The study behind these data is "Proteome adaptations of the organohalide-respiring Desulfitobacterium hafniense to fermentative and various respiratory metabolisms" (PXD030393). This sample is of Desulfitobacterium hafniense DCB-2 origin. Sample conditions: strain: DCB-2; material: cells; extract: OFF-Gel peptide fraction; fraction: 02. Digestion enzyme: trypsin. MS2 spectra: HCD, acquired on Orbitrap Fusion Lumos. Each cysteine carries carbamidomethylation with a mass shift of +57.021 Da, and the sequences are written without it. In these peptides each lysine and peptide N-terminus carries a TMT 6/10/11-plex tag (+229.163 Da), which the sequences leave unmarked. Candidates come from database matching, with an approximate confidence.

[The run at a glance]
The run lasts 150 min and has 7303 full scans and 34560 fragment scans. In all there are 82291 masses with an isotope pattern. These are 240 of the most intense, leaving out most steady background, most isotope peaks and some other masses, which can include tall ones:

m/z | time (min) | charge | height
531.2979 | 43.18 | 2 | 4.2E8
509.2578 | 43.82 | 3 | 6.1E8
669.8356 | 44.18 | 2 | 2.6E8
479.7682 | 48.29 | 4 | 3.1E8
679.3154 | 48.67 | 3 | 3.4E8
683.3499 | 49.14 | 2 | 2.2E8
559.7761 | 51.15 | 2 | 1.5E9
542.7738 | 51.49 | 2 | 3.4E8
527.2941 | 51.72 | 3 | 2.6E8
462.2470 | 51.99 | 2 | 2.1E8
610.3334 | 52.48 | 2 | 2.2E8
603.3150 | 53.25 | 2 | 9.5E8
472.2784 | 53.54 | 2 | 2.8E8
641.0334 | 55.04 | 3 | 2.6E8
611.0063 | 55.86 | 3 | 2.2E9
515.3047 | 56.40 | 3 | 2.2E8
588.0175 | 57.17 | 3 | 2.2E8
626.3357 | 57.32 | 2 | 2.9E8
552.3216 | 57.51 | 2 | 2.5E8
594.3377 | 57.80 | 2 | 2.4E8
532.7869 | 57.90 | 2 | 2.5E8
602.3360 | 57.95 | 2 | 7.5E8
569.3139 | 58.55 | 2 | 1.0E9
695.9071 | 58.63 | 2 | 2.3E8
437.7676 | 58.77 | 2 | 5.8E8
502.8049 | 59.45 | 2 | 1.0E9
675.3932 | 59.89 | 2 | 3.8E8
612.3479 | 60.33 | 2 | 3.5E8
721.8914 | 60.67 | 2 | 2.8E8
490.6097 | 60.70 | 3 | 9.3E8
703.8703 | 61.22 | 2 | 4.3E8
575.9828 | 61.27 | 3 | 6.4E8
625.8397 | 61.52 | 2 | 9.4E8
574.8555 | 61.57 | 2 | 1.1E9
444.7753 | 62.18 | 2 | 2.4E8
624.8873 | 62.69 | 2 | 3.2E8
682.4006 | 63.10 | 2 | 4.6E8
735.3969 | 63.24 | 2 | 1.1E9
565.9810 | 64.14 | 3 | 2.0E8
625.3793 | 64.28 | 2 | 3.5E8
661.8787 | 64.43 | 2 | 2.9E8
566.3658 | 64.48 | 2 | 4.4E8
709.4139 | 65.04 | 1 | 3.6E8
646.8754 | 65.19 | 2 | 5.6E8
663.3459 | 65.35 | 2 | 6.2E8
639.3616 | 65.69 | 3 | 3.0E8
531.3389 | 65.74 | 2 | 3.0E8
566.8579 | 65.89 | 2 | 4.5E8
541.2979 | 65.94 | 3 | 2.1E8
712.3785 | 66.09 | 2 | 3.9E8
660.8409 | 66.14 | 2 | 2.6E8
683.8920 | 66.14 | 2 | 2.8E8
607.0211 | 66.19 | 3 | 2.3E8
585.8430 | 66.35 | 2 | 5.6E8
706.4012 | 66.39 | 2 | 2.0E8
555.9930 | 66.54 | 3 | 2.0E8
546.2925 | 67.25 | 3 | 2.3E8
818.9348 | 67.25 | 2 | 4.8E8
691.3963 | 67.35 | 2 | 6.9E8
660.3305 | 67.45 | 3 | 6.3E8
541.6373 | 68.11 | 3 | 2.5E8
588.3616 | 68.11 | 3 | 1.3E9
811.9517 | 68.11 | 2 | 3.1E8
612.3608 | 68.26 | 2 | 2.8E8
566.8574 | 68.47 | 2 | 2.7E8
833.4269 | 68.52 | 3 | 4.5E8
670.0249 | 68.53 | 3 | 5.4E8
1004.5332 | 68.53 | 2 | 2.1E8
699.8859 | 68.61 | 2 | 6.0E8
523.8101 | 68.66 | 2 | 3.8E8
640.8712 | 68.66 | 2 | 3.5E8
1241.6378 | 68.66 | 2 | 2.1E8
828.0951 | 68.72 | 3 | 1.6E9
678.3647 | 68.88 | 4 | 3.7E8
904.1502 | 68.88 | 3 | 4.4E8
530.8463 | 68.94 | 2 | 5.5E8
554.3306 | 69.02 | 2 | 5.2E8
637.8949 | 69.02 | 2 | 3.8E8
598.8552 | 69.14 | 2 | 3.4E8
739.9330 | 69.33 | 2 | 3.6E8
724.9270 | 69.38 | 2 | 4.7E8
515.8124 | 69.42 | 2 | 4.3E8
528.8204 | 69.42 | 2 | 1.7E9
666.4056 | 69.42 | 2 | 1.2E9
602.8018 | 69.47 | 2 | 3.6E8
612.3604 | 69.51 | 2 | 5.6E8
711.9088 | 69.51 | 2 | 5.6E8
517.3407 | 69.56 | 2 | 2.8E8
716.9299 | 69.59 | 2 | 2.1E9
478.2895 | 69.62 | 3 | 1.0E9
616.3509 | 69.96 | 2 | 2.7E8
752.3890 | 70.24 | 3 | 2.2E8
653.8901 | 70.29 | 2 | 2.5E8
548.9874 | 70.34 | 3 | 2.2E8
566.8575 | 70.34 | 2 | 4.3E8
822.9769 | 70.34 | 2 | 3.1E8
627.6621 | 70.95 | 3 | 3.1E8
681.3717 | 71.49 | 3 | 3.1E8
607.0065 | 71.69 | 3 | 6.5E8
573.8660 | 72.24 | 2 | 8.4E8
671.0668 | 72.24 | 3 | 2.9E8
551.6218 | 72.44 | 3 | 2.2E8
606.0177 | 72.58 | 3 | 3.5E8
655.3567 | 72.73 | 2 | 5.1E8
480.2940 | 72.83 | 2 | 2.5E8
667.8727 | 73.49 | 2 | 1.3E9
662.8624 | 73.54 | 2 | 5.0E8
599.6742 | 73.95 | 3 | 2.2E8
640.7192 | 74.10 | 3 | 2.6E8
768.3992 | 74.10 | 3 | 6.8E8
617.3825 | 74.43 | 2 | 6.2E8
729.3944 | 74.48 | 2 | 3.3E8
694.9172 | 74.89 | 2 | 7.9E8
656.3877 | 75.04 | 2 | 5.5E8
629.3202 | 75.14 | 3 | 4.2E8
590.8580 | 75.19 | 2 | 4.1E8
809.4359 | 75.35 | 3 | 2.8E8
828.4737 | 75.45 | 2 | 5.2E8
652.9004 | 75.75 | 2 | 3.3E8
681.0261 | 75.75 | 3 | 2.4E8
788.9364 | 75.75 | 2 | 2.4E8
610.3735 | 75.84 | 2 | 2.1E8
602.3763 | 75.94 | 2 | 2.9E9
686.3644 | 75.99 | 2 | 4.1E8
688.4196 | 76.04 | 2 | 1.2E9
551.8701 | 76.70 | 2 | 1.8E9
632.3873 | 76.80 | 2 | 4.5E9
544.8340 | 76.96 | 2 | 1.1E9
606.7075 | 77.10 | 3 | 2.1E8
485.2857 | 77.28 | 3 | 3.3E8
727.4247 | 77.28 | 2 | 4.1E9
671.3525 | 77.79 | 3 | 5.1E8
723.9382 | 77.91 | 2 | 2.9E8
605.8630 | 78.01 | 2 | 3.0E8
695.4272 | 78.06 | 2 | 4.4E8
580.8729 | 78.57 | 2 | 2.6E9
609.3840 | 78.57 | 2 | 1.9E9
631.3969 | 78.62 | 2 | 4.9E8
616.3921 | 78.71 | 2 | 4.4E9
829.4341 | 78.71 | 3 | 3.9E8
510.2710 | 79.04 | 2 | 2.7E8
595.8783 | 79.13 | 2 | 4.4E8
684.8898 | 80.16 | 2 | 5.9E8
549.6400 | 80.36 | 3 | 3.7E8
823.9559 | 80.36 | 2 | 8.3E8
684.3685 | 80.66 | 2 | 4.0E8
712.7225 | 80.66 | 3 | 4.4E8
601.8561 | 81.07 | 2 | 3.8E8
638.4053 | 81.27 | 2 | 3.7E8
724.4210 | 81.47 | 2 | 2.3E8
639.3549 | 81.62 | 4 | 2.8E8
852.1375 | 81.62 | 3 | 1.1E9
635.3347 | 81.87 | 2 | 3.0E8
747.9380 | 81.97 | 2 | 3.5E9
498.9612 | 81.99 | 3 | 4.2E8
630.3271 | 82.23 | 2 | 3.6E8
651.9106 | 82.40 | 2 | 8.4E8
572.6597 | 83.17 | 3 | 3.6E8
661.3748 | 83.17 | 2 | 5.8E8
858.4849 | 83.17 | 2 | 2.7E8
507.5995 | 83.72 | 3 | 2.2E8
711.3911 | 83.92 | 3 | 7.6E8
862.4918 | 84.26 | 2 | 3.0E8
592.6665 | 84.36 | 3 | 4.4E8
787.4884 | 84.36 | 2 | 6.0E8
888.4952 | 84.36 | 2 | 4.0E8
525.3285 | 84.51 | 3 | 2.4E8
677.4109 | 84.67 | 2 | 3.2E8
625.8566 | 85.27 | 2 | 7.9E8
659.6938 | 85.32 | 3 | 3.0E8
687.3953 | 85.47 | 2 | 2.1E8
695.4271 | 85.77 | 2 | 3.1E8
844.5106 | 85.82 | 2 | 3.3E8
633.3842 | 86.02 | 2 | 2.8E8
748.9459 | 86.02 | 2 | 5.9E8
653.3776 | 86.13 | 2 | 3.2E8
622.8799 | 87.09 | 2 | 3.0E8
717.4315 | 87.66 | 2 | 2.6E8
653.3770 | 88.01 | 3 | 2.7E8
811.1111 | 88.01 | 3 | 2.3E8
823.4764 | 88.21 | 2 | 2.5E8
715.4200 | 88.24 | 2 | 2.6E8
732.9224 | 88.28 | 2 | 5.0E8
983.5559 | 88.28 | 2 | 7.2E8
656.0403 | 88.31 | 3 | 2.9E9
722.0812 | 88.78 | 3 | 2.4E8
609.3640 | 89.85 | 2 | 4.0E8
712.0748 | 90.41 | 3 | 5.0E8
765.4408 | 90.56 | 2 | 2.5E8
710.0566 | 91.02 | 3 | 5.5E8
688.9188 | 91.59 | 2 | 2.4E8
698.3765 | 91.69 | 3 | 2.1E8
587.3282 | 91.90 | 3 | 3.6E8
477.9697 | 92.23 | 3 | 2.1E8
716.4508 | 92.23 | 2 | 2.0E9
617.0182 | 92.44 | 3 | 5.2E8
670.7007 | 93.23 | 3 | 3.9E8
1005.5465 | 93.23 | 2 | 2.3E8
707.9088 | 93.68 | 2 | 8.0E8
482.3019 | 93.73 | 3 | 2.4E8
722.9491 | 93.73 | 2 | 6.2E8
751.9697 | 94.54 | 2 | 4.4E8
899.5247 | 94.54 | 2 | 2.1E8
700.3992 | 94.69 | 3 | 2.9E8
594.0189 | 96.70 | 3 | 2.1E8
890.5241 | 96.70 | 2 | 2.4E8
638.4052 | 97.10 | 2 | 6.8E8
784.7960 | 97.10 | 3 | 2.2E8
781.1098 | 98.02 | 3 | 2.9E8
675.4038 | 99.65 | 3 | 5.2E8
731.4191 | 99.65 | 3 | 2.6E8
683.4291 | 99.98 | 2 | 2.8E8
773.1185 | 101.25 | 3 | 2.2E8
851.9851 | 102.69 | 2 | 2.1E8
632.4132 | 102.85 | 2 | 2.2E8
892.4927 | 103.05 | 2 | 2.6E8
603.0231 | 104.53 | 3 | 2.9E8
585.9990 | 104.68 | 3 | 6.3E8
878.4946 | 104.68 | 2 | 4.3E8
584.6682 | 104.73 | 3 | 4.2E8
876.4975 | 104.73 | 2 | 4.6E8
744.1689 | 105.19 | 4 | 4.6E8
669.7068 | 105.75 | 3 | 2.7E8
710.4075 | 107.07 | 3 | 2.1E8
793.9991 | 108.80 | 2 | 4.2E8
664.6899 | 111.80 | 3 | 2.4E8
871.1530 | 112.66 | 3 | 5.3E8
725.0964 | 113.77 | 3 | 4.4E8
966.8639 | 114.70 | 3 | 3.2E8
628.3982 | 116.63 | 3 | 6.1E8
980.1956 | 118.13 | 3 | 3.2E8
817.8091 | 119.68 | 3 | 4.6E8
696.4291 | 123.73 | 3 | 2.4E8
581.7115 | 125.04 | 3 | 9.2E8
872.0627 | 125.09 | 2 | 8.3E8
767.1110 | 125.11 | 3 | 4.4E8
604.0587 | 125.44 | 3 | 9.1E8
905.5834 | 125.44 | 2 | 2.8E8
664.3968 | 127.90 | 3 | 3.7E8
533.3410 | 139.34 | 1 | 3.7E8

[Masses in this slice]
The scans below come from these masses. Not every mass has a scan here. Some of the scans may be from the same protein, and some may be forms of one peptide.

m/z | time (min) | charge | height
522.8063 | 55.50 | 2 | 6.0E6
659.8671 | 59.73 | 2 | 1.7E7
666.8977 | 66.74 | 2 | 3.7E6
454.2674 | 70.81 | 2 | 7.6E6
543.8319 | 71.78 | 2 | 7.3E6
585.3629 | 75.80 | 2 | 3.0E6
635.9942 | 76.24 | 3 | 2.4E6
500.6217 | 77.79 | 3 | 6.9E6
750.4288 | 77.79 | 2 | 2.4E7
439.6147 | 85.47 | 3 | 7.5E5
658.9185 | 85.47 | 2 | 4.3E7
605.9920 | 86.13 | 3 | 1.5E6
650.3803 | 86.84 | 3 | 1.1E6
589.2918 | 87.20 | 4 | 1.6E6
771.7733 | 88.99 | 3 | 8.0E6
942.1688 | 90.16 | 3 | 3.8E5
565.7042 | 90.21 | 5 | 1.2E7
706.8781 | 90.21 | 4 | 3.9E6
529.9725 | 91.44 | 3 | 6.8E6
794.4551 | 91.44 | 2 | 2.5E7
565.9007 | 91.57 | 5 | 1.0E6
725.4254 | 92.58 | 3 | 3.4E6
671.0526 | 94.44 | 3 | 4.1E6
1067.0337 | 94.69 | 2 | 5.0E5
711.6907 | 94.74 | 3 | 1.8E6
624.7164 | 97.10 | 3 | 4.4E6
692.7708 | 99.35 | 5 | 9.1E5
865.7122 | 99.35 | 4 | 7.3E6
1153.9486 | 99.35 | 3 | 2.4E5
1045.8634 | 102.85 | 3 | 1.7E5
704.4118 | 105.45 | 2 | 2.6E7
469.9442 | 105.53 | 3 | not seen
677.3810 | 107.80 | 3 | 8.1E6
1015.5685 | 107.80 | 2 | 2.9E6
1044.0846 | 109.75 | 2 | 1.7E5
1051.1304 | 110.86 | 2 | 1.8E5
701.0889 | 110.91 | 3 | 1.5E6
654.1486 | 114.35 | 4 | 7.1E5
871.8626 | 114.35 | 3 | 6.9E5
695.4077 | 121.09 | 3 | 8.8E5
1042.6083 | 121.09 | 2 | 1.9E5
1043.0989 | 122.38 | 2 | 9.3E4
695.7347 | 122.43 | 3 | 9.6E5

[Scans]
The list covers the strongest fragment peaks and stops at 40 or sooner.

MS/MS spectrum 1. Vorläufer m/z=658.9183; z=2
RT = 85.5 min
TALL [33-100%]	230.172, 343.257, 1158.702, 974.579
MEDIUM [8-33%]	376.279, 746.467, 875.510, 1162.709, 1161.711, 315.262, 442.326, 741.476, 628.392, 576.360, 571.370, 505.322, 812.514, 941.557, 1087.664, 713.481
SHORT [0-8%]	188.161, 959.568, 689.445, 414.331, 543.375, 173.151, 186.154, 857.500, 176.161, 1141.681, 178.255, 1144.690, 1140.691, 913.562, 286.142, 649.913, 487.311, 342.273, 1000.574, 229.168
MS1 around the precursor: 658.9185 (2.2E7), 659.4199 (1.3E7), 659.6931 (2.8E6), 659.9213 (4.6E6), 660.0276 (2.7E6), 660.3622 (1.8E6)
Fragment assignments:
intact tag 230.172
internal VEG 286.142
a1 315.262
b1 343.257
y1 376.279
a2 414.331
b2 442.326
y2-H2O 487.311
y2 505.322
a3 543.375
b3 571.370
y3 576.360
b4 628.392
prec-H2O(2+) 649.913
y4 689.445
a5 713.481
b5 741.476
y5 746.467
b6 812.514
y6-H2O 857.500
y6 875.510
a7 913.562
b7 941.557
y7 974.579
Proposed sequence: LVEGLAEK - near certain

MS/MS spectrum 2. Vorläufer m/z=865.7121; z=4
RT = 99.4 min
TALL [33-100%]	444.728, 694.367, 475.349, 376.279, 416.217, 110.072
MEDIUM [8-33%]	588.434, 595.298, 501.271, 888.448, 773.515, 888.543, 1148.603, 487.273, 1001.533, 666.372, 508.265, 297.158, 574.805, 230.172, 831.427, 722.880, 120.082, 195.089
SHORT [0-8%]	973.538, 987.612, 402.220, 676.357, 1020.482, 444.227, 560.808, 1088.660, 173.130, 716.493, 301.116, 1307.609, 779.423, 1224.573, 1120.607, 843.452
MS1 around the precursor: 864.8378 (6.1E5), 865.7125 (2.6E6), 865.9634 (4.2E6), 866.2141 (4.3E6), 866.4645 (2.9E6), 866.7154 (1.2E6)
Fragment assignments:
immonium H 110.072
immonium F 120.082
internal HG 195.089
intact tag 230.172
internal PAQ 297.158
internal DGQ 301.116
y1 376.279
b5(2+) 416.217
internal FPAQ 444.227
b6(2+) 444.728
y2 475.349
b7(2+) 501.271
b2 508.265
b8(2+) 574.805
y3 588.434
b3 595.298
a4 666.372
b4-H2O 676.357
b4 694.367
y4 716.493
b11(2+) 722.880
y5 773.515
b12(2+) 779.423
b5 831.427
b13(2+) 843.452
b6 888.448
y6 888.543
a7 973.538
y7 987.612
b7 1001.533
y8 1088.660
a8 1120.607
b8 1148.603
Proposed sequence: YDSVHGIFPAQIQHTEDGFTVDGQLVK - near certain

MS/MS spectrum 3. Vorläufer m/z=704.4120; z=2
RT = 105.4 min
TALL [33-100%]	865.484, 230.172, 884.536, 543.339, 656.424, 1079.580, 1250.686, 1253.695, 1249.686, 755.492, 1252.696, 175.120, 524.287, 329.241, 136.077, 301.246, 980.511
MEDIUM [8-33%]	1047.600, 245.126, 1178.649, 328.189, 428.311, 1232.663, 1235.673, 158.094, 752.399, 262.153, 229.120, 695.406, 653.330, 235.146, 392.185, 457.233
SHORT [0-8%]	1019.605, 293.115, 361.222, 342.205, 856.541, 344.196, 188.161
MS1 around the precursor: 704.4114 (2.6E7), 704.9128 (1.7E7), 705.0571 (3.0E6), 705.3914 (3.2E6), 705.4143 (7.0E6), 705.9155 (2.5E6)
Fragment assignments:
immonium Y 136.077
y1-NH3 158.094
y1 175.120
internal DL 229.120
intact tag 230.172
y2-NH3 245.126
y2 262.153
internal EY 293.115
a1 301.246
internal VDL 328.189
b1 329.241
internal LVE 342.205
y3-NH3 344.196
y3 361.222
internal VEY 392.185
b2 428.311
internal DLVE 457.233
y4 524.287
b3 543.339
y5 653.330
b4 656.424
prec-H2O(2+) 695.406
y6 752.399
b5 755.492
a6 856.541
y7 865.484
b6 884.536
y8 980.511
a7 1019.605
b7 1047.600
y9 1079.580
Proposed sequence: VVDLVEYVSR - near certain

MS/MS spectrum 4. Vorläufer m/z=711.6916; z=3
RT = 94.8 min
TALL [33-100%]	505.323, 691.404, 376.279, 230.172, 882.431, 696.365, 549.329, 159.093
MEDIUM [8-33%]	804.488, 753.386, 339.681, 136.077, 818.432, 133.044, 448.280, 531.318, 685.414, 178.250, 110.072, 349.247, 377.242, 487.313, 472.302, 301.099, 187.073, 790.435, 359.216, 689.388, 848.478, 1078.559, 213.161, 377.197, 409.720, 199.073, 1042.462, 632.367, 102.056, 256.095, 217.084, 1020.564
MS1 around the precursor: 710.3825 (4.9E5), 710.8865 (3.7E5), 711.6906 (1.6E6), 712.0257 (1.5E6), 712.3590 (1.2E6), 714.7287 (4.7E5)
Fragment assignments:
immonium E 102.056
immonium C(cam) 133.044
immonium W 159.093
internal GE 187.073
internal SE-H2O 199.073
internal SE 217.084
intact tag 230.172
a1 349.247
y1 376.279
b1 377.242
b2 448.280
y2-H2O 487.313
y2 505.323
b3-H2O 531.318
b3 549.329
b4-CH4SO 632.367
b5-CH4SO 689.388
y3 691.404
b4 696.365
b5 753.386
y4 804.488
b6-CH4SO 818.432
b6 882.431
y6 1020.564
b7 1042.462
Proposed sequence: FATM(ox)GECASELWEK - near certain

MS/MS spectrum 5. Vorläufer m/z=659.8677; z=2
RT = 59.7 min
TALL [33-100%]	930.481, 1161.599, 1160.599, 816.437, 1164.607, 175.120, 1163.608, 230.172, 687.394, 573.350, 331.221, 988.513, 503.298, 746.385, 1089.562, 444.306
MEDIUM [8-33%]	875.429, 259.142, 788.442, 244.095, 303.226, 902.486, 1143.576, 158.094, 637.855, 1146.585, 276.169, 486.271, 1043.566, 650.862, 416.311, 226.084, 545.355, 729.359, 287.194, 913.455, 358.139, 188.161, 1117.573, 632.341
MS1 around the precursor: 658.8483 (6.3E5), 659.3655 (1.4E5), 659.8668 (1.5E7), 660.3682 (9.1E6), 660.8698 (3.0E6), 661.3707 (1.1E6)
Fragment assignments:
y1-NH3 158.094
y1 175.120
internal EN-H2O 226.084
intact tag 230.172
internal EN 244.095
y2-NH3 259.142
y2 276.169
a1 303.226
b1 331.221
internal NEN 358.139
a2 416.311
b2 444.306
y4-NH3 486.271
y4 503.298
a3 545.355
b3 573.350
y5 632.341
prec-H2O(2+) 650.862
b4 687.394
y6-NH3 729.359
y6 746.385
a5 788.442
b5 816.437
y7 875.429
a6 902.486
b6-NH3 913.455
b6 930.481
y8 988.513
b7 1043.566
Proposed sequence: TIENENITR - near certain

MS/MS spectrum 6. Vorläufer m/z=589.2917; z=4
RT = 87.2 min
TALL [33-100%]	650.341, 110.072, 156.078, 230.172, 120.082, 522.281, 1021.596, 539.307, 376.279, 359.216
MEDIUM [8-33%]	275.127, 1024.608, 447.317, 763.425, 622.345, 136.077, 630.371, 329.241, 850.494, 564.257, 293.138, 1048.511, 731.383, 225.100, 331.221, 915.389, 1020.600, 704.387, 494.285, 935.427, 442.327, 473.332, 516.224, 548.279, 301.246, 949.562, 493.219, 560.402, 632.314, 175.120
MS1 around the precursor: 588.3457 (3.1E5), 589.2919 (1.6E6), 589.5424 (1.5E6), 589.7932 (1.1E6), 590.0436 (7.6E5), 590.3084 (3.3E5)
Fragment assignments:
immonium H 110.072
immonium F 120.082
immonium Y 136.077
y1 156.078
internal SH 225.100
intact tag 230.172
y2-H2O 275.127
y2 293.138
a1 331.221
b1 359.216
y4 493.219
a2 494.285
b2 522.281
y5 564.257
a3 622.345
b3 650.341
b4 763.425
y8 935.427
y9 1048.511
Proposed sequence: EYQIFGDSHLEEIAAEHH - near certain

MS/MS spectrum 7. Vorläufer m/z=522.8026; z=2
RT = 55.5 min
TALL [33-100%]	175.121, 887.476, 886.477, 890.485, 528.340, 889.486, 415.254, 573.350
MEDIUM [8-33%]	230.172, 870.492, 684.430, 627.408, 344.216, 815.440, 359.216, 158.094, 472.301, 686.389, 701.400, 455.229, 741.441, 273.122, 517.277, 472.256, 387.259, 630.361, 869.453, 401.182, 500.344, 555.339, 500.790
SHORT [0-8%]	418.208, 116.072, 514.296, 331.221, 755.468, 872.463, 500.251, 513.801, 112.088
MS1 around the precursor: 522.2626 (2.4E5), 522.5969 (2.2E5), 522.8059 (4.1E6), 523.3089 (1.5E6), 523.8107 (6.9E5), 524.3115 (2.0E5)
Fragment assignments:
immonium R-NH3 112.088
y1-NH3 158.094
y1 175.121
intact tag 230.172
a1 331.221
b1 359.216
y4-NH3 455.229
y4 472.256
b2 472.301
prec-H2O(2+) 513.801
b3-H2O 555.339
b3 573.350
y6 686.389
b5 741.441
b6 870.492
Proposed sequence: ELTPAER - very likely

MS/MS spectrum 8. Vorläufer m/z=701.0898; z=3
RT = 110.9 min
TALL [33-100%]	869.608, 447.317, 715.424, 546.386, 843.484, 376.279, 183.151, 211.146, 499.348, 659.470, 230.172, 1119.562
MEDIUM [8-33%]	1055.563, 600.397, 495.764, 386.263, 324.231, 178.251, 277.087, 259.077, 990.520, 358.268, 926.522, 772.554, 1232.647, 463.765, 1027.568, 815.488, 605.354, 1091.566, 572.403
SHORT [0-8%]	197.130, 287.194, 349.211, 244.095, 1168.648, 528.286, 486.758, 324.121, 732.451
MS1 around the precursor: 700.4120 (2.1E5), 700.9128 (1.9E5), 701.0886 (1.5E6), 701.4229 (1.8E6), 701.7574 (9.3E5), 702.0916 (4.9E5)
Fragment assignments:
internal IP-CO 183.151
internal IP 211.146
intact tag 230.172
internal DQ 244.095
internal M(ox)E-H2O 259.077
internal M(ox)E 277.087
b1 287.194
internal IPL 324.231
a2 358.268
y1 376.279
b2 386.263
y2 447.317
b3 499.348
y3 546.386
a4 572.403
b4 600.397
y4 659.470
b5 715.424
y5 772.554
a6 815.488
b6 843.484
y6 869.608
b7-CH4SO 926.522
b7 990.520
b8-CH4SO 1055.563
a8 1091.566
b8 1119.562
b9-CH4SO 1168.648
b9 1232.647
Proposed sequence: GVLTDQM(ox)EIPLLVAK - near certain

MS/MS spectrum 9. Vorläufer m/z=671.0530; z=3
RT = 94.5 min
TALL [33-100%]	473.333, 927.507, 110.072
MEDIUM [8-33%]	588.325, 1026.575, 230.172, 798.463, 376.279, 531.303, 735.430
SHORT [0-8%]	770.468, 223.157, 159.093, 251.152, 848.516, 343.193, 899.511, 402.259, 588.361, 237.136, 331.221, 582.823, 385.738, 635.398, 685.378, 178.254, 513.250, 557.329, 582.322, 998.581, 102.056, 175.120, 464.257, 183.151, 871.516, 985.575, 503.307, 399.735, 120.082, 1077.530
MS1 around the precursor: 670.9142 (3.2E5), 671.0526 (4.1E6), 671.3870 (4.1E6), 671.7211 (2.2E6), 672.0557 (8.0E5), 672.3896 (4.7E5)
Fragment assignments:
immonium E 102.056
immonium H 110.072
immonium F 120.082
internal HL-CO 223.157
intact tag 230.172
internal VH 237.136
internal HL 251.152
b1 331.221
y1 376.279
b2 402.259
y2 473.333
a3 503.307
internal HLFD 513.250
b3 531.303
b9(2+) 582.322
b9(2+) M+1 582.823
b4 588.325
y3 588.361
b5 685.378
y4 735.430
a6 770.468
b6 798.463
y5 848.516
a7 899.511
b7 927.507
y6 985.575
a8 998.581
b8 1026.575
Proposed sequence: TAEGPIEVHLFDPK - near certain

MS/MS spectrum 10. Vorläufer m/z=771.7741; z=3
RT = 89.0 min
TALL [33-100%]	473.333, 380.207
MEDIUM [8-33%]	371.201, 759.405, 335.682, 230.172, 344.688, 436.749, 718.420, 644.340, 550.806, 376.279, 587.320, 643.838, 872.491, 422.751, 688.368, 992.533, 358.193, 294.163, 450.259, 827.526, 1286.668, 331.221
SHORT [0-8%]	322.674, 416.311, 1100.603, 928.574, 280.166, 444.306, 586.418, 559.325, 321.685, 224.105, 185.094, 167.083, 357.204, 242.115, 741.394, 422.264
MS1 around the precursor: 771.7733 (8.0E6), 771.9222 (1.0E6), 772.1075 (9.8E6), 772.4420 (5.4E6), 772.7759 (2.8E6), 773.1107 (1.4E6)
Fragment assignments:
internal PS-H2O 167.083
internal PS 185.094
internal GPS-H2O 224.105
intact tag 230.172
internal GPS 242.115
b3(2+) 294.163
b4-H2O(2+) 335.682
b4(2+) 344.688
b5-H2O(2+) 371.201
y1 376.279
b5(2+) 380.207
a2 422.264
b6(2+) 436.749
b2 450.259
y2 473.333
b8(2+) 550.806
a3 559.325
y3 586.418
b3 587.320
b10(2+) 643.838
b10(2+) M+1 644.340
b4 688.368
b5-H2O 741.394
b5 759.405
y6 827.526
b6 872.491
y7 928.574
b8 1100.603
b10 1286.668
Proposed sequence: GYHTAILDADVTGPSIPK - near certain

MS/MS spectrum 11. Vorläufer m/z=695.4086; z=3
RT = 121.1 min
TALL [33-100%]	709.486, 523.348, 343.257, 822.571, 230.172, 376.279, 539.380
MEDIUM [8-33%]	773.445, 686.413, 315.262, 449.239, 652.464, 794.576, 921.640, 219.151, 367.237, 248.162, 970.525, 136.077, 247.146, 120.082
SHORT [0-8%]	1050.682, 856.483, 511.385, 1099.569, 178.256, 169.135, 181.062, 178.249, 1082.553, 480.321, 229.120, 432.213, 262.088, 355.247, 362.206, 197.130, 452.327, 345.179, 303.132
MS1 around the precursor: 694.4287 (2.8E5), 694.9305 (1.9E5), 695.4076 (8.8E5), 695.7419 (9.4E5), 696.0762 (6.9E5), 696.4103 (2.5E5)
Fragment assignments:
immonium F 120.082
immonium Y 136.077
internal PV-CO 169.135
internal PV 197.130
internal VE 229.120
intact tag 230.172
internal NM(ox) 262.088
a1 315.262
b1 343.257
internal PVLG 367.237
y1 376.279
internal PVLGL 480.321
a3 511.385
y2 523.348
b3 539.380
b4 652.464
y3 686.413
b5 709.486
y4 773.445
a6 794.576
b6 822.571
y5-CH4SO 856.483
b7 921.640
y6-CH4SO 970.525
b8 1050.682
y7-CH4SO 1099.569
Proposed sequence: IPVLGLVENM(ox)SYFK - near certain

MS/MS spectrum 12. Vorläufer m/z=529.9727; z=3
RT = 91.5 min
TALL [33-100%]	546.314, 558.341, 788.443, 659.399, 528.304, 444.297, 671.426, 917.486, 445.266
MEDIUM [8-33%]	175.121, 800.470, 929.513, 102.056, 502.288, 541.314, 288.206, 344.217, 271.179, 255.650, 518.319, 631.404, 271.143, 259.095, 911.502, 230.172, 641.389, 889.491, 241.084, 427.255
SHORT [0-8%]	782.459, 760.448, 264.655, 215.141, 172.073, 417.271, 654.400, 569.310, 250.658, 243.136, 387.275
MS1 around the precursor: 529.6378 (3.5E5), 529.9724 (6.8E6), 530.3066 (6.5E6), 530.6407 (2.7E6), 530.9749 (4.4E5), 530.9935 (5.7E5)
Fragment assignments:
immonium E 102.056
internal NG 172.073
y1 175.121
internal TI 215.141
intact tag 230.172
internal EE-H2O 241.084
internal IE 243.136
internal EE 259.095
internal NGV 271.143
y2-NH3 271.179
y2 288.206
b1 344.217
y3 387.275
a2 417.271
b2-H2O 427.255
y4 444.297
b2 445.266
a3 518.319
b3-H2O 528.304
y5-NH3 541.314
b3 546.314
y5 558.341
a4 631.404
b4-H2O 641.389
y6-NH3 654.400
b4 659.399
y6 671.426
a5 760.448
y7-H2O 782.459
b5 788.443
y7 800.470
a6 889.491
y8-H2O 911.502
b6 917.486
y8 929.513
Proposed sequence: NTTIEELNGVLR - near certain

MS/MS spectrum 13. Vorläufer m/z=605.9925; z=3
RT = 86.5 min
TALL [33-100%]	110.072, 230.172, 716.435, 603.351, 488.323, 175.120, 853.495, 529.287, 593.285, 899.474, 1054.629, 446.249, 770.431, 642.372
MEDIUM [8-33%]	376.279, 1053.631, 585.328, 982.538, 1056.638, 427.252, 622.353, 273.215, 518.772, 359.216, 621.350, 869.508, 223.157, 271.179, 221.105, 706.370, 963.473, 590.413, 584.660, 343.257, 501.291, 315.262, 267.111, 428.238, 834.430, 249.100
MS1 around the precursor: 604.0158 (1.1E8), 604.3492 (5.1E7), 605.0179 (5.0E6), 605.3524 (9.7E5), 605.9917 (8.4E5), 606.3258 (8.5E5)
Fragment assignments:
immonium H 110.072
y1 175.120
intact tag 230.172
internal EH-H2O 249.100
internal EH 267.111
y2-NH3 271.179
b1 359.216
y7(2+) 427.252
b2-H2O 428.238
b2 446.249
y4 488.323
b3-CH4SO 529.287
prec-CH4SO(3+) 584.660
b3 593.285
y5 603.351
b4-CH4SO 642.372
b4 706.370
y6 716.435
b5-CH4SO 770.431
b5 834.430
y7 853.495
b6-CH4SO 899.474
b6 963.473
y8 982.538
Proposed sequence: ESM(ox)LQEHIDSLIR - near certain

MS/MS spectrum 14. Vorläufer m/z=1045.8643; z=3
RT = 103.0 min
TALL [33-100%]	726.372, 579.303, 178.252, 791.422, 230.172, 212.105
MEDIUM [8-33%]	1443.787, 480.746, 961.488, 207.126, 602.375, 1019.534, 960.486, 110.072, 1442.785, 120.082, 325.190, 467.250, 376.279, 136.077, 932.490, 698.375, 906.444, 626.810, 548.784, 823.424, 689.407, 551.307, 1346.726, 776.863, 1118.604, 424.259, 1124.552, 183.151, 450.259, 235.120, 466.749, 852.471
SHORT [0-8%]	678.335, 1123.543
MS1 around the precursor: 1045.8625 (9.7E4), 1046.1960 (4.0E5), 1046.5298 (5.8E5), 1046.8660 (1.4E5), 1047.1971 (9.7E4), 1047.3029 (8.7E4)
Fragment assignments:
immonium H 110.072
immonium F 120.082
immonium Y 136.077
internal PH-CO 207.126
internal PN 212.105
intact tag 230.172
internal PH 235.120
internal PNL 325.190
internal PNLV 424.259
b2 450.259
b6(2+) 480.746
a3 551.307
b3 579.303
y5 678.335
a4 698.375
b4 726.372
y6 791.422
b5 823.424
y7 906.444
a6 932.490
b6 960.486
b6 M+1 961.488
y8 1019.534
y9 1118.604
b7 1123.543
b7 M+1 1124.552
y12 1442.785
Proposed sequence: YGEFPHYQEGGGAAPNLVIDLNQNFR - very likely

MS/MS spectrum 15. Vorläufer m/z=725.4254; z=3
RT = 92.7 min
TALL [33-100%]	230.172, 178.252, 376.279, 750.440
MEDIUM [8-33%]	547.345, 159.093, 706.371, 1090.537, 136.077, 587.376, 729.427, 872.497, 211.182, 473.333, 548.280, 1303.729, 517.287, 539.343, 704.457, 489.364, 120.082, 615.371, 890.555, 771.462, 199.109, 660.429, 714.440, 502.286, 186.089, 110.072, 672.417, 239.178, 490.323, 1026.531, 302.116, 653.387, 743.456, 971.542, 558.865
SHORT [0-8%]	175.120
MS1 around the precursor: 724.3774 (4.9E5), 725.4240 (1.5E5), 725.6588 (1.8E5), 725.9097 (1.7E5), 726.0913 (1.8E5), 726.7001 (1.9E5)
Fragment assignments:
intact tag 230.172
y1 376.279
y2 489.364
b4 672.417
y4 704.457
b5 743.456
b6 872.497
y6 890.555
Proposed sequence: EILSAEQGGAVSVSQLK - very likely

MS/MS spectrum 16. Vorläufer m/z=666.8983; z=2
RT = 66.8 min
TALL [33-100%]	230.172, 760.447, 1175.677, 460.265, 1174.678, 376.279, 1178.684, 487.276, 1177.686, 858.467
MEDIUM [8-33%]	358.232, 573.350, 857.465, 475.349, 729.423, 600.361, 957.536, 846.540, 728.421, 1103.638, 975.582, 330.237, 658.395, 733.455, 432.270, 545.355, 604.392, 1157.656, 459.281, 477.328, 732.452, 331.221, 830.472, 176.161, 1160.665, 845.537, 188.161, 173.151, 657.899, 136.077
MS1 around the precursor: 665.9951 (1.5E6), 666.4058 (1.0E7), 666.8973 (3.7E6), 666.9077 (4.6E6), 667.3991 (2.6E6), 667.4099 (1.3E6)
Fragment assignments:
intact tag 230.172
b1 331.221
y1 376.279
a2 432.270
b2 460.265
y2 477.328
a3 545.355
b3 573.350
prec-H2O(2+) 657.899
y5 760.447
Proposed sequence: TEIPGETK - near certain

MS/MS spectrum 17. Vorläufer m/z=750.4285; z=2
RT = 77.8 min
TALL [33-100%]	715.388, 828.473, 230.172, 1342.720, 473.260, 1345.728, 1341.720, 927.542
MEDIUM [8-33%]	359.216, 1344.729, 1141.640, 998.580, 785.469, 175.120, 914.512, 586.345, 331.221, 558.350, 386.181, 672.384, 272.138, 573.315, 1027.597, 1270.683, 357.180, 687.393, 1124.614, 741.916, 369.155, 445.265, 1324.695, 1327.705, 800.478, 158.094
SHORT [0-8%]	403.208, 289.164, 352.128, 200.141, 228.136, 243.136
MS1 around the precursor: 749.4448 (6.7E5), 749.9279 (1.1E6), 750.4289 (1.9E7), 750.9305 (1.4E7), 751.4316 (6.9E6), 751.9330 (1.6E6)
Fragment assignments:
y1-NH3 158.094
y1 175.120
internal NI-CO 200.141
internal NI 228.136
intact tag 230.172
internal IE 243.136
y2-NH3 272.138
y2 289.164
a1 331.221
internal NIE 357.180
b1 359.216
y3-NH3 386.181
y3 403.208
a2 445.265
b2 473.260
a3 558.350
y5 573.315
b3 586.345
y6 672.384
a4 687.393
b4 715.388
prec-NH3(2+) 741.916
y7 785.469
a5 800.478
b5 828.473
y8 914.512
b6 927.542
b7 998.580
y9 1027.597
y10-NH3 1124.614
y10 1141.640
Proposed sequence: ENIEIVAVNNR - near certain

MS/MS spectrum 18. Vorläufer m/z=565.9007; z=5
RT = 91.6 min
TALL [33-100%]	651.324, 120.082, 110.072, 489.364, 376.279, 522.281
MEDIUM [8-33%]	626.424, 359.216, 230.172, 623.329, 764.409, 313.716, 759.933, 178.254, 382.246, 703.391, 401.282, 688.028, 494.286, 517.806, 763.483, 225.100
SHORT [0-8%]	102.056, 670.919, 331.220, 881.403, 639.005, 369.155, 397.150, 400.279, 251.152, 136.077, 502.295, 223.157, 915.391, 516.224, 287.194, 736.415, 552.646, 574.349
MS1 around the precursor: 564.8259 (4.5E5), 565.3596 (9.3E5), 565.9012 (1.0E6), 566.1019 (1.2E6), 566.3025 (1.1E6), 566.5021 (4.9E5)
Fragment assignments:
immonium E 102.056
immonium H 110.072
immonium F 120.082
immonium Y 136.077
internal HL-CO 223.157
internal SH 225.100
intact tag 230.172
internal HL 251.152
y3(2+) 313.716
a1 331.220
b1 359.216
y1 376.279
y4(2+) 382.246
internal GDSH 397.150
y2 489.364
a2 494.286
y7(2+) 517.806
b2 522.281
y12(3+) 552.646
y8(2+) 574.349
a3 623.329
y3 626.424
y15(3+) 639.005
b3 651.324
y16(3+) 688.028
y10(2+) 703.391
a4 736.415
y11(2+) 759.933
y4 763.483
b4 764.409
Proposed sequence: EYQ(deam)IFGDSHLEEIAAEHHLK - near certain

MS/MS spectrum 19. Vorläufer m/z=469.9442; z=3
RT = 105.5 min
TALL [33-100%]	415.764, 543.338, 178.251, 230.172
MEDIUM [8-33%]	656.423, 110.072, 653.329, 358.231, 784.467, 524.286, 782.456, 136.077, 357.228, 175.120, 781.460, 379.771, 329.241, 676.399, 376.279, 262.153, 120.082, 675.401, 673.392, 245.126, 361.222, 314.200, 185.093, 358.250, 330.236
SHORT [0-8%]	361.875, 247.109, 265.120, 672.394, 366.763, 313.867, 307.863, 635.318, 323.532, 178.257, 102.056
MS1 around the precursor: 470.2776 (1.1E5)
Same neutral mass as scan 3, at another charge and at about the same time. Recurring here: that scan's b1, b3, b4, y1, y2, y3, y4 and y5.
Fragment assignments:
immonium E 102.056
immonium Y 136.077
y1 175.120
intact tag 230.172
y2-NH3 245.126
y2 262.153
b1 329.241
y3 361.222
y4 524.286
b3 543.338
y5-H2O 635.318
y5 653.329
b4 656.423
Proposed sequence: VVDLVEYVSR - near certain

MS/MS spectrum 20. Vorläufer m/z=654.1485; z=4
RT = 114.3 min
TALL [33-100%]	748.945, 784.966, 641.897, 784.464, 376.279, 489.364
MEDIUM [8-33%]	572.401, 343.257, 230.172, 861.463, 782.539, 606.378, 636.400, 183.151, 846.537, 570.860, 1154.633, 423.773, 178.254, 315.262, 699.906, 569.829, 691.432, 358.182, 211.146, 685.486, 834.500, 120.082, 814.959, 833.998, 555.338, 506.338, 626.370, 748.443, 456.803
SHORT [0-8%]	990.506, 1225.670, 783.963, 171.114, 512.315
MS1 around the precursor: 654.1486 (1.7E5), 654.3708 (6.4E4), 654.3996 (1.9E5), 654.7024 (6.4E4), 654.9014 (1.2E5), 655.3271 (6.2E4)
Fragment assignments:
internal AV 171.114
internal PL-CO 183.151
internal PL 211.146
intact tag 230.172
a1 315.262
b1 343.257
internal PLM(ox) 358.182
y1 376.279
y5(2+) 423.773
b4(2+) 456.803
y2 489.364
b5(2+) 506.338
b3 555.338
b6(2+) 570.860
y3-CH4SO 572.401
b7(2+) 606.378
y3 636.400
b8(2+) 641.897
y4-CH4SO 685.486
b9(2+) 691.432
b10(2+) 748.945
y5-CH4SO 782.539
b11(2+) 784.464
b11(2+) M+1 784.966
b12(2+) 833.998
b12(2+) M+1 834.500
y5 846.537
Proposed sequence: IPDKVEAAVDAVTPLM(ox)IK - near certain

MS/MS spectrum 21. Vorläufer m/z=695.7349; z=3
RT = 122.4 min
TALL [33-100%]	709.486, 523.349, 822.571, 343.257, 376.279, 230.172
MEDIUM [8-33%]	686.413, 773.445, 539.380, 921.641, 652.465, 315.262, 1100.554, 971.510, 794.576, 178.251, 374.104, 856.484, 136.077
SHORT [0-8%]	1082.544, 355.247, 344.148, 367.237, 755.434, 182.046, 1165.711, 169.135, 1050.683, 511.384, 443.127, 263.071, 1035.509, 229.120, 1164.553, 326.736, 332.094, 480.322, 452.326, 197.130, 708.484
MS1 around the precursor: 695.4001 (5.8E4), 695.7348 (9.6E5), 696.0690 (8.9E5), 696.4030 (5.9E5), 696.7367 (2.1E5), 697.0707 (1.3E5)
Compared with scan 11, the neutral mass is about 0.98 Da heavier. Shared peaks include that scan's b5, b6, b7, b8, y1, y2, y3 and y4.
Fragment assignments:
immonium Y 136.077
internal PV-CO 169.135
internal PV 197.130
internal VE 229.120
intact tag 230.172
internal N(deam)M(ox) 263.071
a1 315.262
b1 343.257
internal VEN(deam) 344.148
internal PVLG 367.237
y1 376.279
internal PVLGL 480.322
a3 511.384
y2 523.349
b3 539.380
b4 652.465
y3 686.413
b5 709.486
y4-H2O 755.434
y4 773.445
a6 794.576
b6 822.571
y5-CH4SO 856.484
b7 921.641
y6-CH4SO 971.510
y6 1035.509
b8 1050.683
y7-CH4SO 1100.554
y7 1164.553
b9 1165.711
Proposed sequence: IPVLGLVEN(deam)M(ox)SYFK - near certain

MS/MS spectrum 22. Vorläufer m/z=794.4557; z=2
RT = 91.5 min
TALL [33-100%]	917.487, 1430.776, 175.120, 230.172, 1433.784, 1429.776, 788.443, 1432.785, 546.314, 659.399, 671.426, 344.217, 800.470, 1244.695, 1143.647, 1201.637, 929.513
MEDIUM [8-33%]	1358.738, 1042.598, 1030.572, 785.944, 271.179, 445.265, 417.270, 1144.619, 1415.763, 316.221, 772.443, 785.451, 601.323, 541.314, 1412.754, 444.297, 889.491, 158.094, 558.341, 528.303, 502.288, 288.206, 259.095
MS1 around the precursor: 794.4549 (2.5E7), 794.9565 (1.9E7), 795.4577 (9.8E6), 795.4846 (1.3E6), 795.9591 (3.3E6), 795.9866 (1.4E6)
The same neutral mass as scan 12, at another charge and at about the same time. Recurring here: that scan's b6, y1, y2, y4, y5, y6, y7 and y8.
Fragment assignments:
y1-NH3 158.094
y1 175.120
intact tag 230.172
internal EE 259.095
y2-NH3 271.179
y2 288.206
a1 316.221
b1 344.217
a2 417.270
y4 444.297
b2 445.265
b3-H2O 528.303
y5-NH3 541.314
b3 546.314
y5 558.341
b4 659.399
y6 671.426
prec-H2O(2+) 785.451
prec-NH3(2+) 785.944
b5 788.443
y7 800.470
a6 889.491
b6 917.487
y8 929.513
b7 1030.572
y9 1042.598
y10 1143.647
b8 1144.619
b9 1201.637
y11 1244.695
Proposed sequence: NTTIEELNGVLR - near certain

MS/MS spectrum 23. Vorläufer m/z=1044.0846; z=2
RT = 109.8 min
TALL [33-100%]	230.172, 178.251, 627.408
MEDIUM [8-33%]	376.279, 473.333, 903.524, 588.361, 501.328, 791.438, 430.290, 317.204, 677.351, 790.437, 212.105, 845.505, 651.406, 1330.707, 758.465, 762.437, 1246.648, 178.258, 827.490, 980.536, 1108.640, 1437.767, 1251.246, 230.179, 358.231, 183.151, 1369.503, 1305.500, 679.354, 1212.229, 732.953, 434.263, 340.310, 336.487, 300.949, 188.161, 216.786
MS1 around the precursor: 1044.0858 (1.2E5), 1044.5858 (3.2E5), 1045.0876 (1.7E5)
Fragment assignments:
intact tag 230.172
b1 317.204
y1 376.279
b2 430.290
a3 473.333
b3 501.328
b4 588.361
y3 651.406
b6 758.465
y4-H2O 762.437
b7-H2O 827.490
b7 845.505
y6 980.536
Proposed sequence: SLASVASVYAEEFQK - near certain

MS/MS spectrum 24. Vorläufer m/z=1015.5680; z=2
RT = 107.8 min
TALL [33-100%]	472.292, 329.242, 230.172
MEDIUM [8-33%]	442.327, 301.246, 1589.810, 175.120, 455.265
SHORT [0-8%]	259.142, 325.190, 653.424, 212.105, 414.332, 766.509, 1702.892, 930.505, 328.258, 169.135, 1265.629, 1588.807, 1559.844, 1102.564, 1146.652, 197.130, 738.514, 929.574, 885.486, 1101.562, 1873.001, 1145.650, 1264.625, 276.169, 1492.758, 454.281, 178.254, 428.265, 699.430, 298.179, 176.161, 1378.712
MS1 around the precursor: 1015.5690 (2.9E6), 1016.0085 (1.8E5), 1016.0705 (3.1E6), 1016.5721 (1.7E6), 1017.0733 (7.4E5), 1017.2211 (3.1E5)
Fragment assignments:
internal PV-CO 169.135
y1 175.120
internal PV 197.130
internal PN 212.105
intact tag 230.172
y2-NH3 259.142
y2 276.169
internal PVT 298.179
a1 301.246
internal LPN 325.190
b1 329.242
a2 414.332
b2 442.327
y4-H2O 454.281
y4-NH3 455.265
y4 472.292
b4 653.424
a5 738.514
b5 766.509
y8 885.486
b6 929.574
y10 1101.562
b8 1145.650
y11 1264.625
y14 1588.807
Proposed sequence: VLPNLYSELNADPVTR - near certain

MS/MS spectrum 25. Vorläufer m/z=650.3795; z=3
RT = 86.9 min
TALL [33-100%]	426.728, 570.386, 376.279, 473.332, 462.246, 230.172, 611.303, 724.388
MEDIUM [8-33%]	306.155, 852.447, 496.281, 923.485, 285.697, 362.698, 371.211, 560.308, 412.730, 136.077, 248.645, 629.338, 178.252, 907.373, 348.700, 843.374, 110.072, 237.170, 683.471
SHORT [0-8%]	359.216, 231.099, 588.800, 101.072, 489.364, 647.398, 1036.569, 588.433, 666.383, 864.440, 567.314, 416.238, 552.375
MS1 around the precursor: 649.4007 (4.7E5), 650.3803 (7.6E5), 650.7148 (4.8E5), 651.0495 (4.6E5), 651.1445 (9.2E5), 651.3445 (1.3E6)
Fragment assignments:
immonium Q 101.072
immonium H 110.072
intact tag 230.172
internal TE 231.099
y2(2+) 237.170
b2(2+) 248.645
y3(2+) 285.697
b3(2+) 306.155
b1 359.216
b4(2+) 362.698
y1 376.279
b5(2+) 426.728
b6(2+) 462.246
y2 473.332
b2 496.281
y3-H2O 552.375
b8-H2O(2+) 560.308
y3 570.386
b3 611.303
y4 683.471
b4 724.388
b5 852.447
b6 923.485
b7 1036.569
Proposed sequence: EHDLQALTELPPK - near certain

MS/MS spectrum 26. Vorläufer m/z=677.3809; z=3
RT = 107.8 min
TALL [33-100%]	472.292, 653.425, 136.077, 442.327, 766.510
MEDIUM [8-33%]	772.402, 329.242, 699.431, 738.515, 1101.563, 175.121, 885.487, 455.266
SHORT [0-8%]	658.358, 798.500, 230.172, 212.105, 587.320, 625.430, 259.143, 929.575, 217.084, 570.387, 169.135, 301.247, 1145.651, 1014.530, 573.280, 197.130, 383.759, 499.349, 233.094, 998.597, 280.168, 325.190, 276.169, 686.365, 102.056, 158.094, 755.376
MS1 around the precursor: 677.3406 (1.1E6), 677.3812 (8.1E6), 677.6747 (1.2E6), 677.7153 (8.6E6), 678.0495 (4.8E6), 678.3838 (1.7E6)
Same neutral mass as scan 24, at another charge and at about the same time. The peaks in common include that scan's b5, b6, b8, y1, y2, y4, y8 and y10.
Fragment assignments:
immonium E 102.056
immonium Y 136.077
y1-NH3 158.094
internal PV-CO 169.135
y1 175.121
internal PV 197.130
internal PN 212.105
internal SE 217.084
intact tag 230.172
y2-NH3 259.143
y2 276.169
a1 301.247
internal LPN 325.190
b1 329.242
b2 442.327
y4-NH3 455.266
y4 472.292
y5 587.320
a4 625.430
b4 653.425
y6 658.358
a5 738.515
y7-NH3 755.376
b5 766.510
y7 772.402
y8 885.487
b6 929.575
b7-H2O 998.597
y9 1014.530
y10 1101.563
b8 1145.651
Proposed sequence: VLPNLYSELNADPVTR - near certain

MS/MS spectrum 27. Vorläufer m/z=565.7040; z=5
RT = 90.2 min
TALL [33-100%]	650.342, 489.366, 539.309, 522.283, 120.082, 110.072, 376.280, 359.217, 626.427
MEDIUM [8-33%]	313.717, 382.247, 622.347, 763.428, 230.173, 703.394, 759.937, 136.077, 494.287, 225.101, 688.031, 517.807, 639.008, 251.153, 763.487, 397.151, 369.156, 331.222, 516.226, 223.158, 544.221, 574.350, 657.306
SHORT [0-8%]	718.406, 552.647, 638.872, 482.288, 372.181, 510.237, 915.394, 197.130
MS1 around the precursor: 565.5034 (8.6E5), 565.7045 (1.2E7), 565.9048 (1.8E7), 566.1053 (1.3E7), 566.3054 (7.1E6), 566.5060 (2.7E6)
Against scan 18, the neutral mass is about 0.98 Da lighter. Recurring here: that scan's y4(2+), y7(2+), y8(2+), y10(2+), y11(2+), y12(3+), y15(3+) and y16(3+). Shifted by that mass: that scan's b3 to 650.342, b4 to 763.428.
Fragment assignments:
immonium H 110.072
immonium F 120.082
immonium Y 136.077
internal HL-CO 223.158
internal SH 225.101
intact tag 230.173
internal HL 251.153
y3(2+) 313.717
a1 331.222
b1 359.217
internal LEE 372.181
y1 376.280
y4(2+) 382.247
internal GDSH 397.151
y6(2+) 482.288
y2 489.366
a2 494.287
y7(2+) 517.807
b2 522.283
y12(3+) 552.647
y8(2+) 574.350
a3 622.347
y3 626.427
y9(2+) 638.872
y15(3+) 639.008
b3 650.342
y16(3+) 688.031
y10(2+) 703.394
y11(2+) 759.937
b4 763.428
y4 763.487
Proposed sequence: EYQIFGDSHLEEIAAEHHLK - near certain

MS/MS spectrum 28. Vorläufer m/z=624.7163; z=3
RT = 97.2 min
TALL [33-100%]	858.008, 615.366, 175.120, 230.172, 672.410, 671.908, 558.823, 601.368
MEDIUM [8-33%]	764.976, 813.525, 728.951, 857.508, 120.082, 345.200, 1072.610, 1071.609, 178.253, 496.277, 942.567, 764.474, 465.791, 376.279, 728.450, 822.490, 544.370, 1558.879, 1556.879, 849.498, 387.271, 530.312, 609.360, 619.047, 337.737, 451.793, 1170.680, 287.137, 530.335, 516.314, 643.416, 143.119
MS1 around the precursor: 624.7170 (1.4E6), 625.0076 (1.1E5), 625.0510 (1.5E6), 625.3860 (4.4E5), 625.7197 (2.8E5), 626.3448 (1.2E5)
Fragment assignments:
y1 175.120
intact tag 230.172
y2-NH3 287.137
b1 345.200
b4(2+) 465.791
b5(2+) 530.312
y4 530.335
b6(2+) 558.823
b7(2+) 615.366
y5 643.416
b8(2+) 671.908
b8(2+) M+1 672.410
b9(2+) 728.450
b9(2+) M+1 728.951
y11(2+) 764.474
y11(2+) M+1 764.976
y7 813.525
y8 942.567
y9 1071.609
y9 M+1 1072.610
y10 1170.680
Proposed sequence: DKVEEGLILLER - near certain

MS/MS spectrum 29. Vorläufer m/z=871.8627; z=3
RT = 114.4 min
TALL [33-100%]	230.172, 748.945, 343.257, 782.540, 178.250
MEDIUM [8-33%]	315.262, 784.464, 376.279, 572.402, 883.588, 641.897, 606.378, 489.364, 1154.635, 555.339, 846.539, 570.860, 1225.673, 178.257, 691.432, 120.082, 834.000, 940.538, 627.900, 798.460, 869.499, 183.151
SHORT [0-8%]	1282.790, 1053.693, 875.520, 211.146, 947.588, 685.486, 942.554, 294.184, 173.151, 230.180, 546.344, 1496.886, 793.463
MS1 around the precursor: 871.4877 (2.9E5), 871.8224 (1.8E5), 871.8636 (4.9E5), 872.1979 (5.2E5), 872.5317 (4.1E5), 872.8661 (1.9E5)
Same neutral mass as scan 20, in a different charge state and at about the same time. Recurring here: scan 20's b8(2+), b9(2+), b10(2+), b11(2+), b12(2+), y1, y2 and y5.
Fragment assignments:
internal PL-CO 183.151
internal PL 211.146
intact tag 230.172
a1 315.262
b1 343.257
y1 376.279
y2 489.364
b3 555.339
b6(2+) 570.860
y3-CH4SO 572.402
b7(2+) 606.378
b8(2+) 641.897
y4-CH4SO 685.486
b9(2+) 691.432
b10(2+) 748.945
y5-CH4SO 782.540
b11(2+) 784.464
internal PDKVE 798.460
b12(2+) 834.000
y5 846.539
internal PDKVEA 869.499
b13-H2O(2+) 875.520
y6-CH4SO 883.588
y6 947.588
y8-CH4SO 1053.693
b8 1282.790
b10 1496.886
Proposed sequence: IPDKVEAAVDAVTPLM(ox)IK - near certain

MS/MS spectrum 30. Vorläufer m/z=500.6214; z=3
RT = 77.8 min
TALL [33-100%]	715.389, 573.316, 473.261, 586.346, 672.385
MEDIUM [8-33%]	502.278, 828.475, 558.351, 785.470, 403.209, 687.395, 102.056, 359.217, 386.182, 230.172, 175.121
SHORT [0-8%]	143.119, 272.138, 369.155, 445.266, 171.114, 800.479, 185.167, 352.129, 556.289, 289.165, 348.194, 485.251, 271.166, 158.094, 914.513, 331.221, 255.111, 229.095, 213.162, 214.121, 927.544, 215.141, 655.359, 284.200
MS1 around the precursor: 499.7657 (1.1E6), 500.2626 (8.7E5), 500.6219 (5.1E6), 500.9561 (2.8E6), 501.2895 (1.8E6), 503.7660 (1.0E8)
Same neutral mass as scan 17, in a different charge state and at about the same time. Shared peaks include that scan's b6, y1, y2, y3, y5, y6, y7 and y8.
Fragment assignments:
immonium E 102.056
internal VA-CO 143.119
y1-NH3 158.094
internal VA 171.114
y1 175.121
internal IV-CO 185.167
internal IV 213.162
internal VN 214.121
internal NN 229.095
intact tag 230.172
y2-NH3 272.138
internal IVA 284.200
y2 289.165
a1 331.221
b1 359.217
y3-NH3 386.182
y3 403.209
a2 445.266
b2 473.261
y4-NH3 485.251
y4 502.278
y5-NH3 556.289
a3 558.351
y5 573.316
b3 586.346
y6-NH3 655.359
y6 672.385
a4 687.395
b4 715.389
y7 785.470
a5 800.479
b5 828.475
y8 914.513
b6 927.544
Proposed sequence: ENIEIVAVNNR - near certain

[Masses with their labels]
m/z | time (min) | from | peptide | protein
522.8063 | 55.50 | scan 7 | ELTPAER | addA
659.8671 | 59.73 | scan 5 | TIENENITR | TraB family protein (B8FW80)
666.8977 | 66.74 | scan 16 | TEIPGETK | addA
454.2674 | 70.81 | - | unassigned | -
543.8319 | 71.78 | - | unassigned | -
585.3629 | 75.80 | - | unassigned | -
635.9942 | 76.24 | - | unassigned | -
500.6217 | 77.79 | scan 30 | ENIEIVAVNNR | Glyceraldehyde-3-phosphate dehydrogenase (B8FX86)
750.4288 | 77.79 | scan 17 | ENIEIVAVNNR | Glyceraldehyde-3-phosphate dehydrogenase (B8FX86)
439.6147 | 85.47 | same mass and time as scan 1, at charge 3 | LVEGLAEK | Uroporphyrinogen decarboxylase (URO-D) domain-containing protein (B8FSB3)
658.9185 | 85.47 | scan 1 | LVEGLAEK | Uroporphyrinogen decarboxylase (URO-D) domain-containing protein (B8FSB3)
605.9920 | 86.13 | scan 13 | ESM(ox)LQEHIDSLIR | addA
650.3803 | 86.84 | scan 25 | EHDLQALTELPPK | TraB family protein (B8FW80)
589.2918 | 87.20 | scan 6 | EYQIFGDSHLEEIAAEHH | Iron-sulfur cluster carrier protein (B8FRB0)
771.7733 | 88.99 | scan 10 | GYHTAILDADVTGPSIPK | Iron-sulfur cluster carrier protein (B8FRB0)
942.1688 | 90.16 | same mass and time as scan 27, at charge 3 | EYQIFGDSHLEEIAAEHHLK | Iron-sulfur cluster carrier protein (B8FRB0)
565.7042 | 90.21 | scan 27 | EYQIFGDSHLEEIAAEHHLK | Iron-sulfur cluster carrier protein (B8FRB0)
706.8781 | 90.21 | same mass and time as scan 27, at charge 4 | EYQIFGDSHLEEIAAEHHLK | Iron-sulfur cluster carrier protein (B8FRB0)
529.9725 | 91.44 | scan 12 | NTTIEELNGVLR | Glyceraldehyde-3-phosphate dehydrogenase (B8FX86)
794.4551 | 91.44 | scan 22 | NTTIEELNGVLR | Glyceraldehyde-3-phosphate dehydrogenase (B8FX86)
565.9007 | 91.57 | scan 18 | EYQ(deam)IFGDSHLEEIAAEHHLK | Iron-sulfur cluster carrier protein (B8FRB0)
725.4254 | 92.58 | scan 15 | EILSAEQGGAVSVSQLK | addA
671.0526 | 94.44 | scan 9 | TAEGPIEVHLFDPK | addA
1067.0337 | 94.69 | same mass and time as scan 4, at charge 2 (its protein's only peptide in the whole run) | FATM(ox)GECASELWEK | Alkylhydroperoxidase like protein, AhpD family (B8FS90) (rests on one peptide)
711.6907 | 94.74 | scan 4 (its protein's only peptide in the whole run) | FATM(ox)GECASELWEK | Alkylhydroperoxidase like protein, AhpD family (B8FS90) (rests on one peptide)
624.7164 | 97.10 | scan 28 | DKVEEGLILLER | addA
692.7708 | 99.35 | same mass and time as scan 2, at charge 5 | YDSVHGIFPAQIQHTEDGFTVDGQLVK | Glyceraldehyde-3-phosphate dehydrogenase (B8FX86)
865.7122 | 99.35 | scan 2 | YDSVHGIFPAQIQHTEDGFTVDGQLVK | Glyceraldehyde-3-phosphate dehydrogenase (B8FX86)
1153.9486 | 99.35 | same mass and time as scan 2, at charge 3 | YDSVHGIFPAQIQHTEDGFTVDGQLVK | Glyceraldehyde-3-phosphate dehydrogenase (B8FX86)
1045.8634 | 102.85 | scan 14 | YGEFPHYQEGGGAAPNLVIDLNQNFR | addA
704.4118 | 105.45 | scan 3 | VVDLVEYVSR | Glyceraldehyde-3-phosphate dehydrogenase (B8FX86)
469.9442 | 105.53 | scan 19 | VVDLVEYVSR | Glyceraldehyde-3-phosphate dehydrogenase (B8FX86)
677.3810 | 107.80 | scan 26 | VLPNLYSELNADPVTR | Uroporphyrinogen decarboxylase (URO-D) domain-containing protein (B8FSB3)
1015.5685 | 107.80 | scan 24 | VLPNLYSELNADPVTR | Uroporphyrinogen decarboxylase (URO-D) domain-containing protein (B8FSB3)
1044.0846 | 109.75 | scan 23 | SLASVASVYAEEFQK | addA
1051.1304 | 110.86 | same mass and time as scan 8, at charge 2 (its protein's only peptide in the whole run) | GVLTDQM(ox)EIPLLVAK | PhoH family protein (B8FQT2) (rests on one peptide)
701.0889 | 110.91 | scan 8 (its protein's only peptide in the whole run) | GVLTDQM(ox)EIPLLVAK | PhoH family protein (B8FQT2) (rests on one peptide)
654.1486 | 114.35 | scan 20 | IPDKVEAAVDAVTPLM(ox)IK | Uroporphyrinogen decarboxylase (URO-D) domain-containing protein (B8FSB3)
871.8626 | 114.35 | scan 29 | IPDKVEAAVDAVTPLM(ox)IK | Uroporphyrinogen decarboxylase (URO-D) domain-containing protein (B8FSB3)
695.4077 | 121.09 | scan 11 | IPVLGLVENM(ox)SYFK | Iron-sulfur cluster carrier protein (B8FRB0)
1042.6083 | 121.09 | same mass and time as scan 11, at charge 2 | IPVLGLVENM(ox)SYFK | Iron-sulfur cluster carrier protein (B8FRB0)
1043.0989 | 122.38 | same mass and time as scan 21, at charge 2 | IPVLGLVEN(deam)M(ox)SYFK | Iron-sulfur cluster carrier protein (B8FRB0)
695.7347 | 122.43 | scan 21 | IPVLGLVEN(deam)M(ox)SYFK | Iron-sulfur cluster carrier protein (B8FRB0)

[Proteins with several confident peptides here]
- Scans 1, 20, 24, 26 and 29: 3 peptides of Uroporphyrinogen decarboxylase (URO-D) domain-containing protein (Dhaf_3885, B8FSB3). These scans cover residues 124-139, 204-221 and 260-267 of its 381 residues.
- Scans 2, 3, 12, 17, 19, 22 and 30: 4 peptides of Glyceraldehyde-3-phosphate dehydrogenase (Dhaf_2781, B8FX86). These scans cover residues 25-35, 47-73, 251-262 and 323-332 of its 334 residues.
- Scans 5 and 25: 2 peptides of TraB family protein (Dhaf_2666, B8FW80). These scans cover residues 2-10 and 231-243 of its 390 residues.
- Scans 6, 10, 11, 18, 21 and 27: 4 peptides of Iron-sulfur cluster carrier protein (Dhaf_1985, B8FRB0). These scans cover residues 66-83, 199-212 and 219-238 of its 282 residues.
- Scans 7, 9, 13, 14, 15, 16, 23 and 28: 8 peptides of ATP-dependent helicase/nuclease subunit A (addA, B8FXD7). These scans cover residues 225-236, 462-487, 533-546, 641-655, 1092-1099, 1199-1205, 1234-1246 and 1248-1264 of its 1392 residues.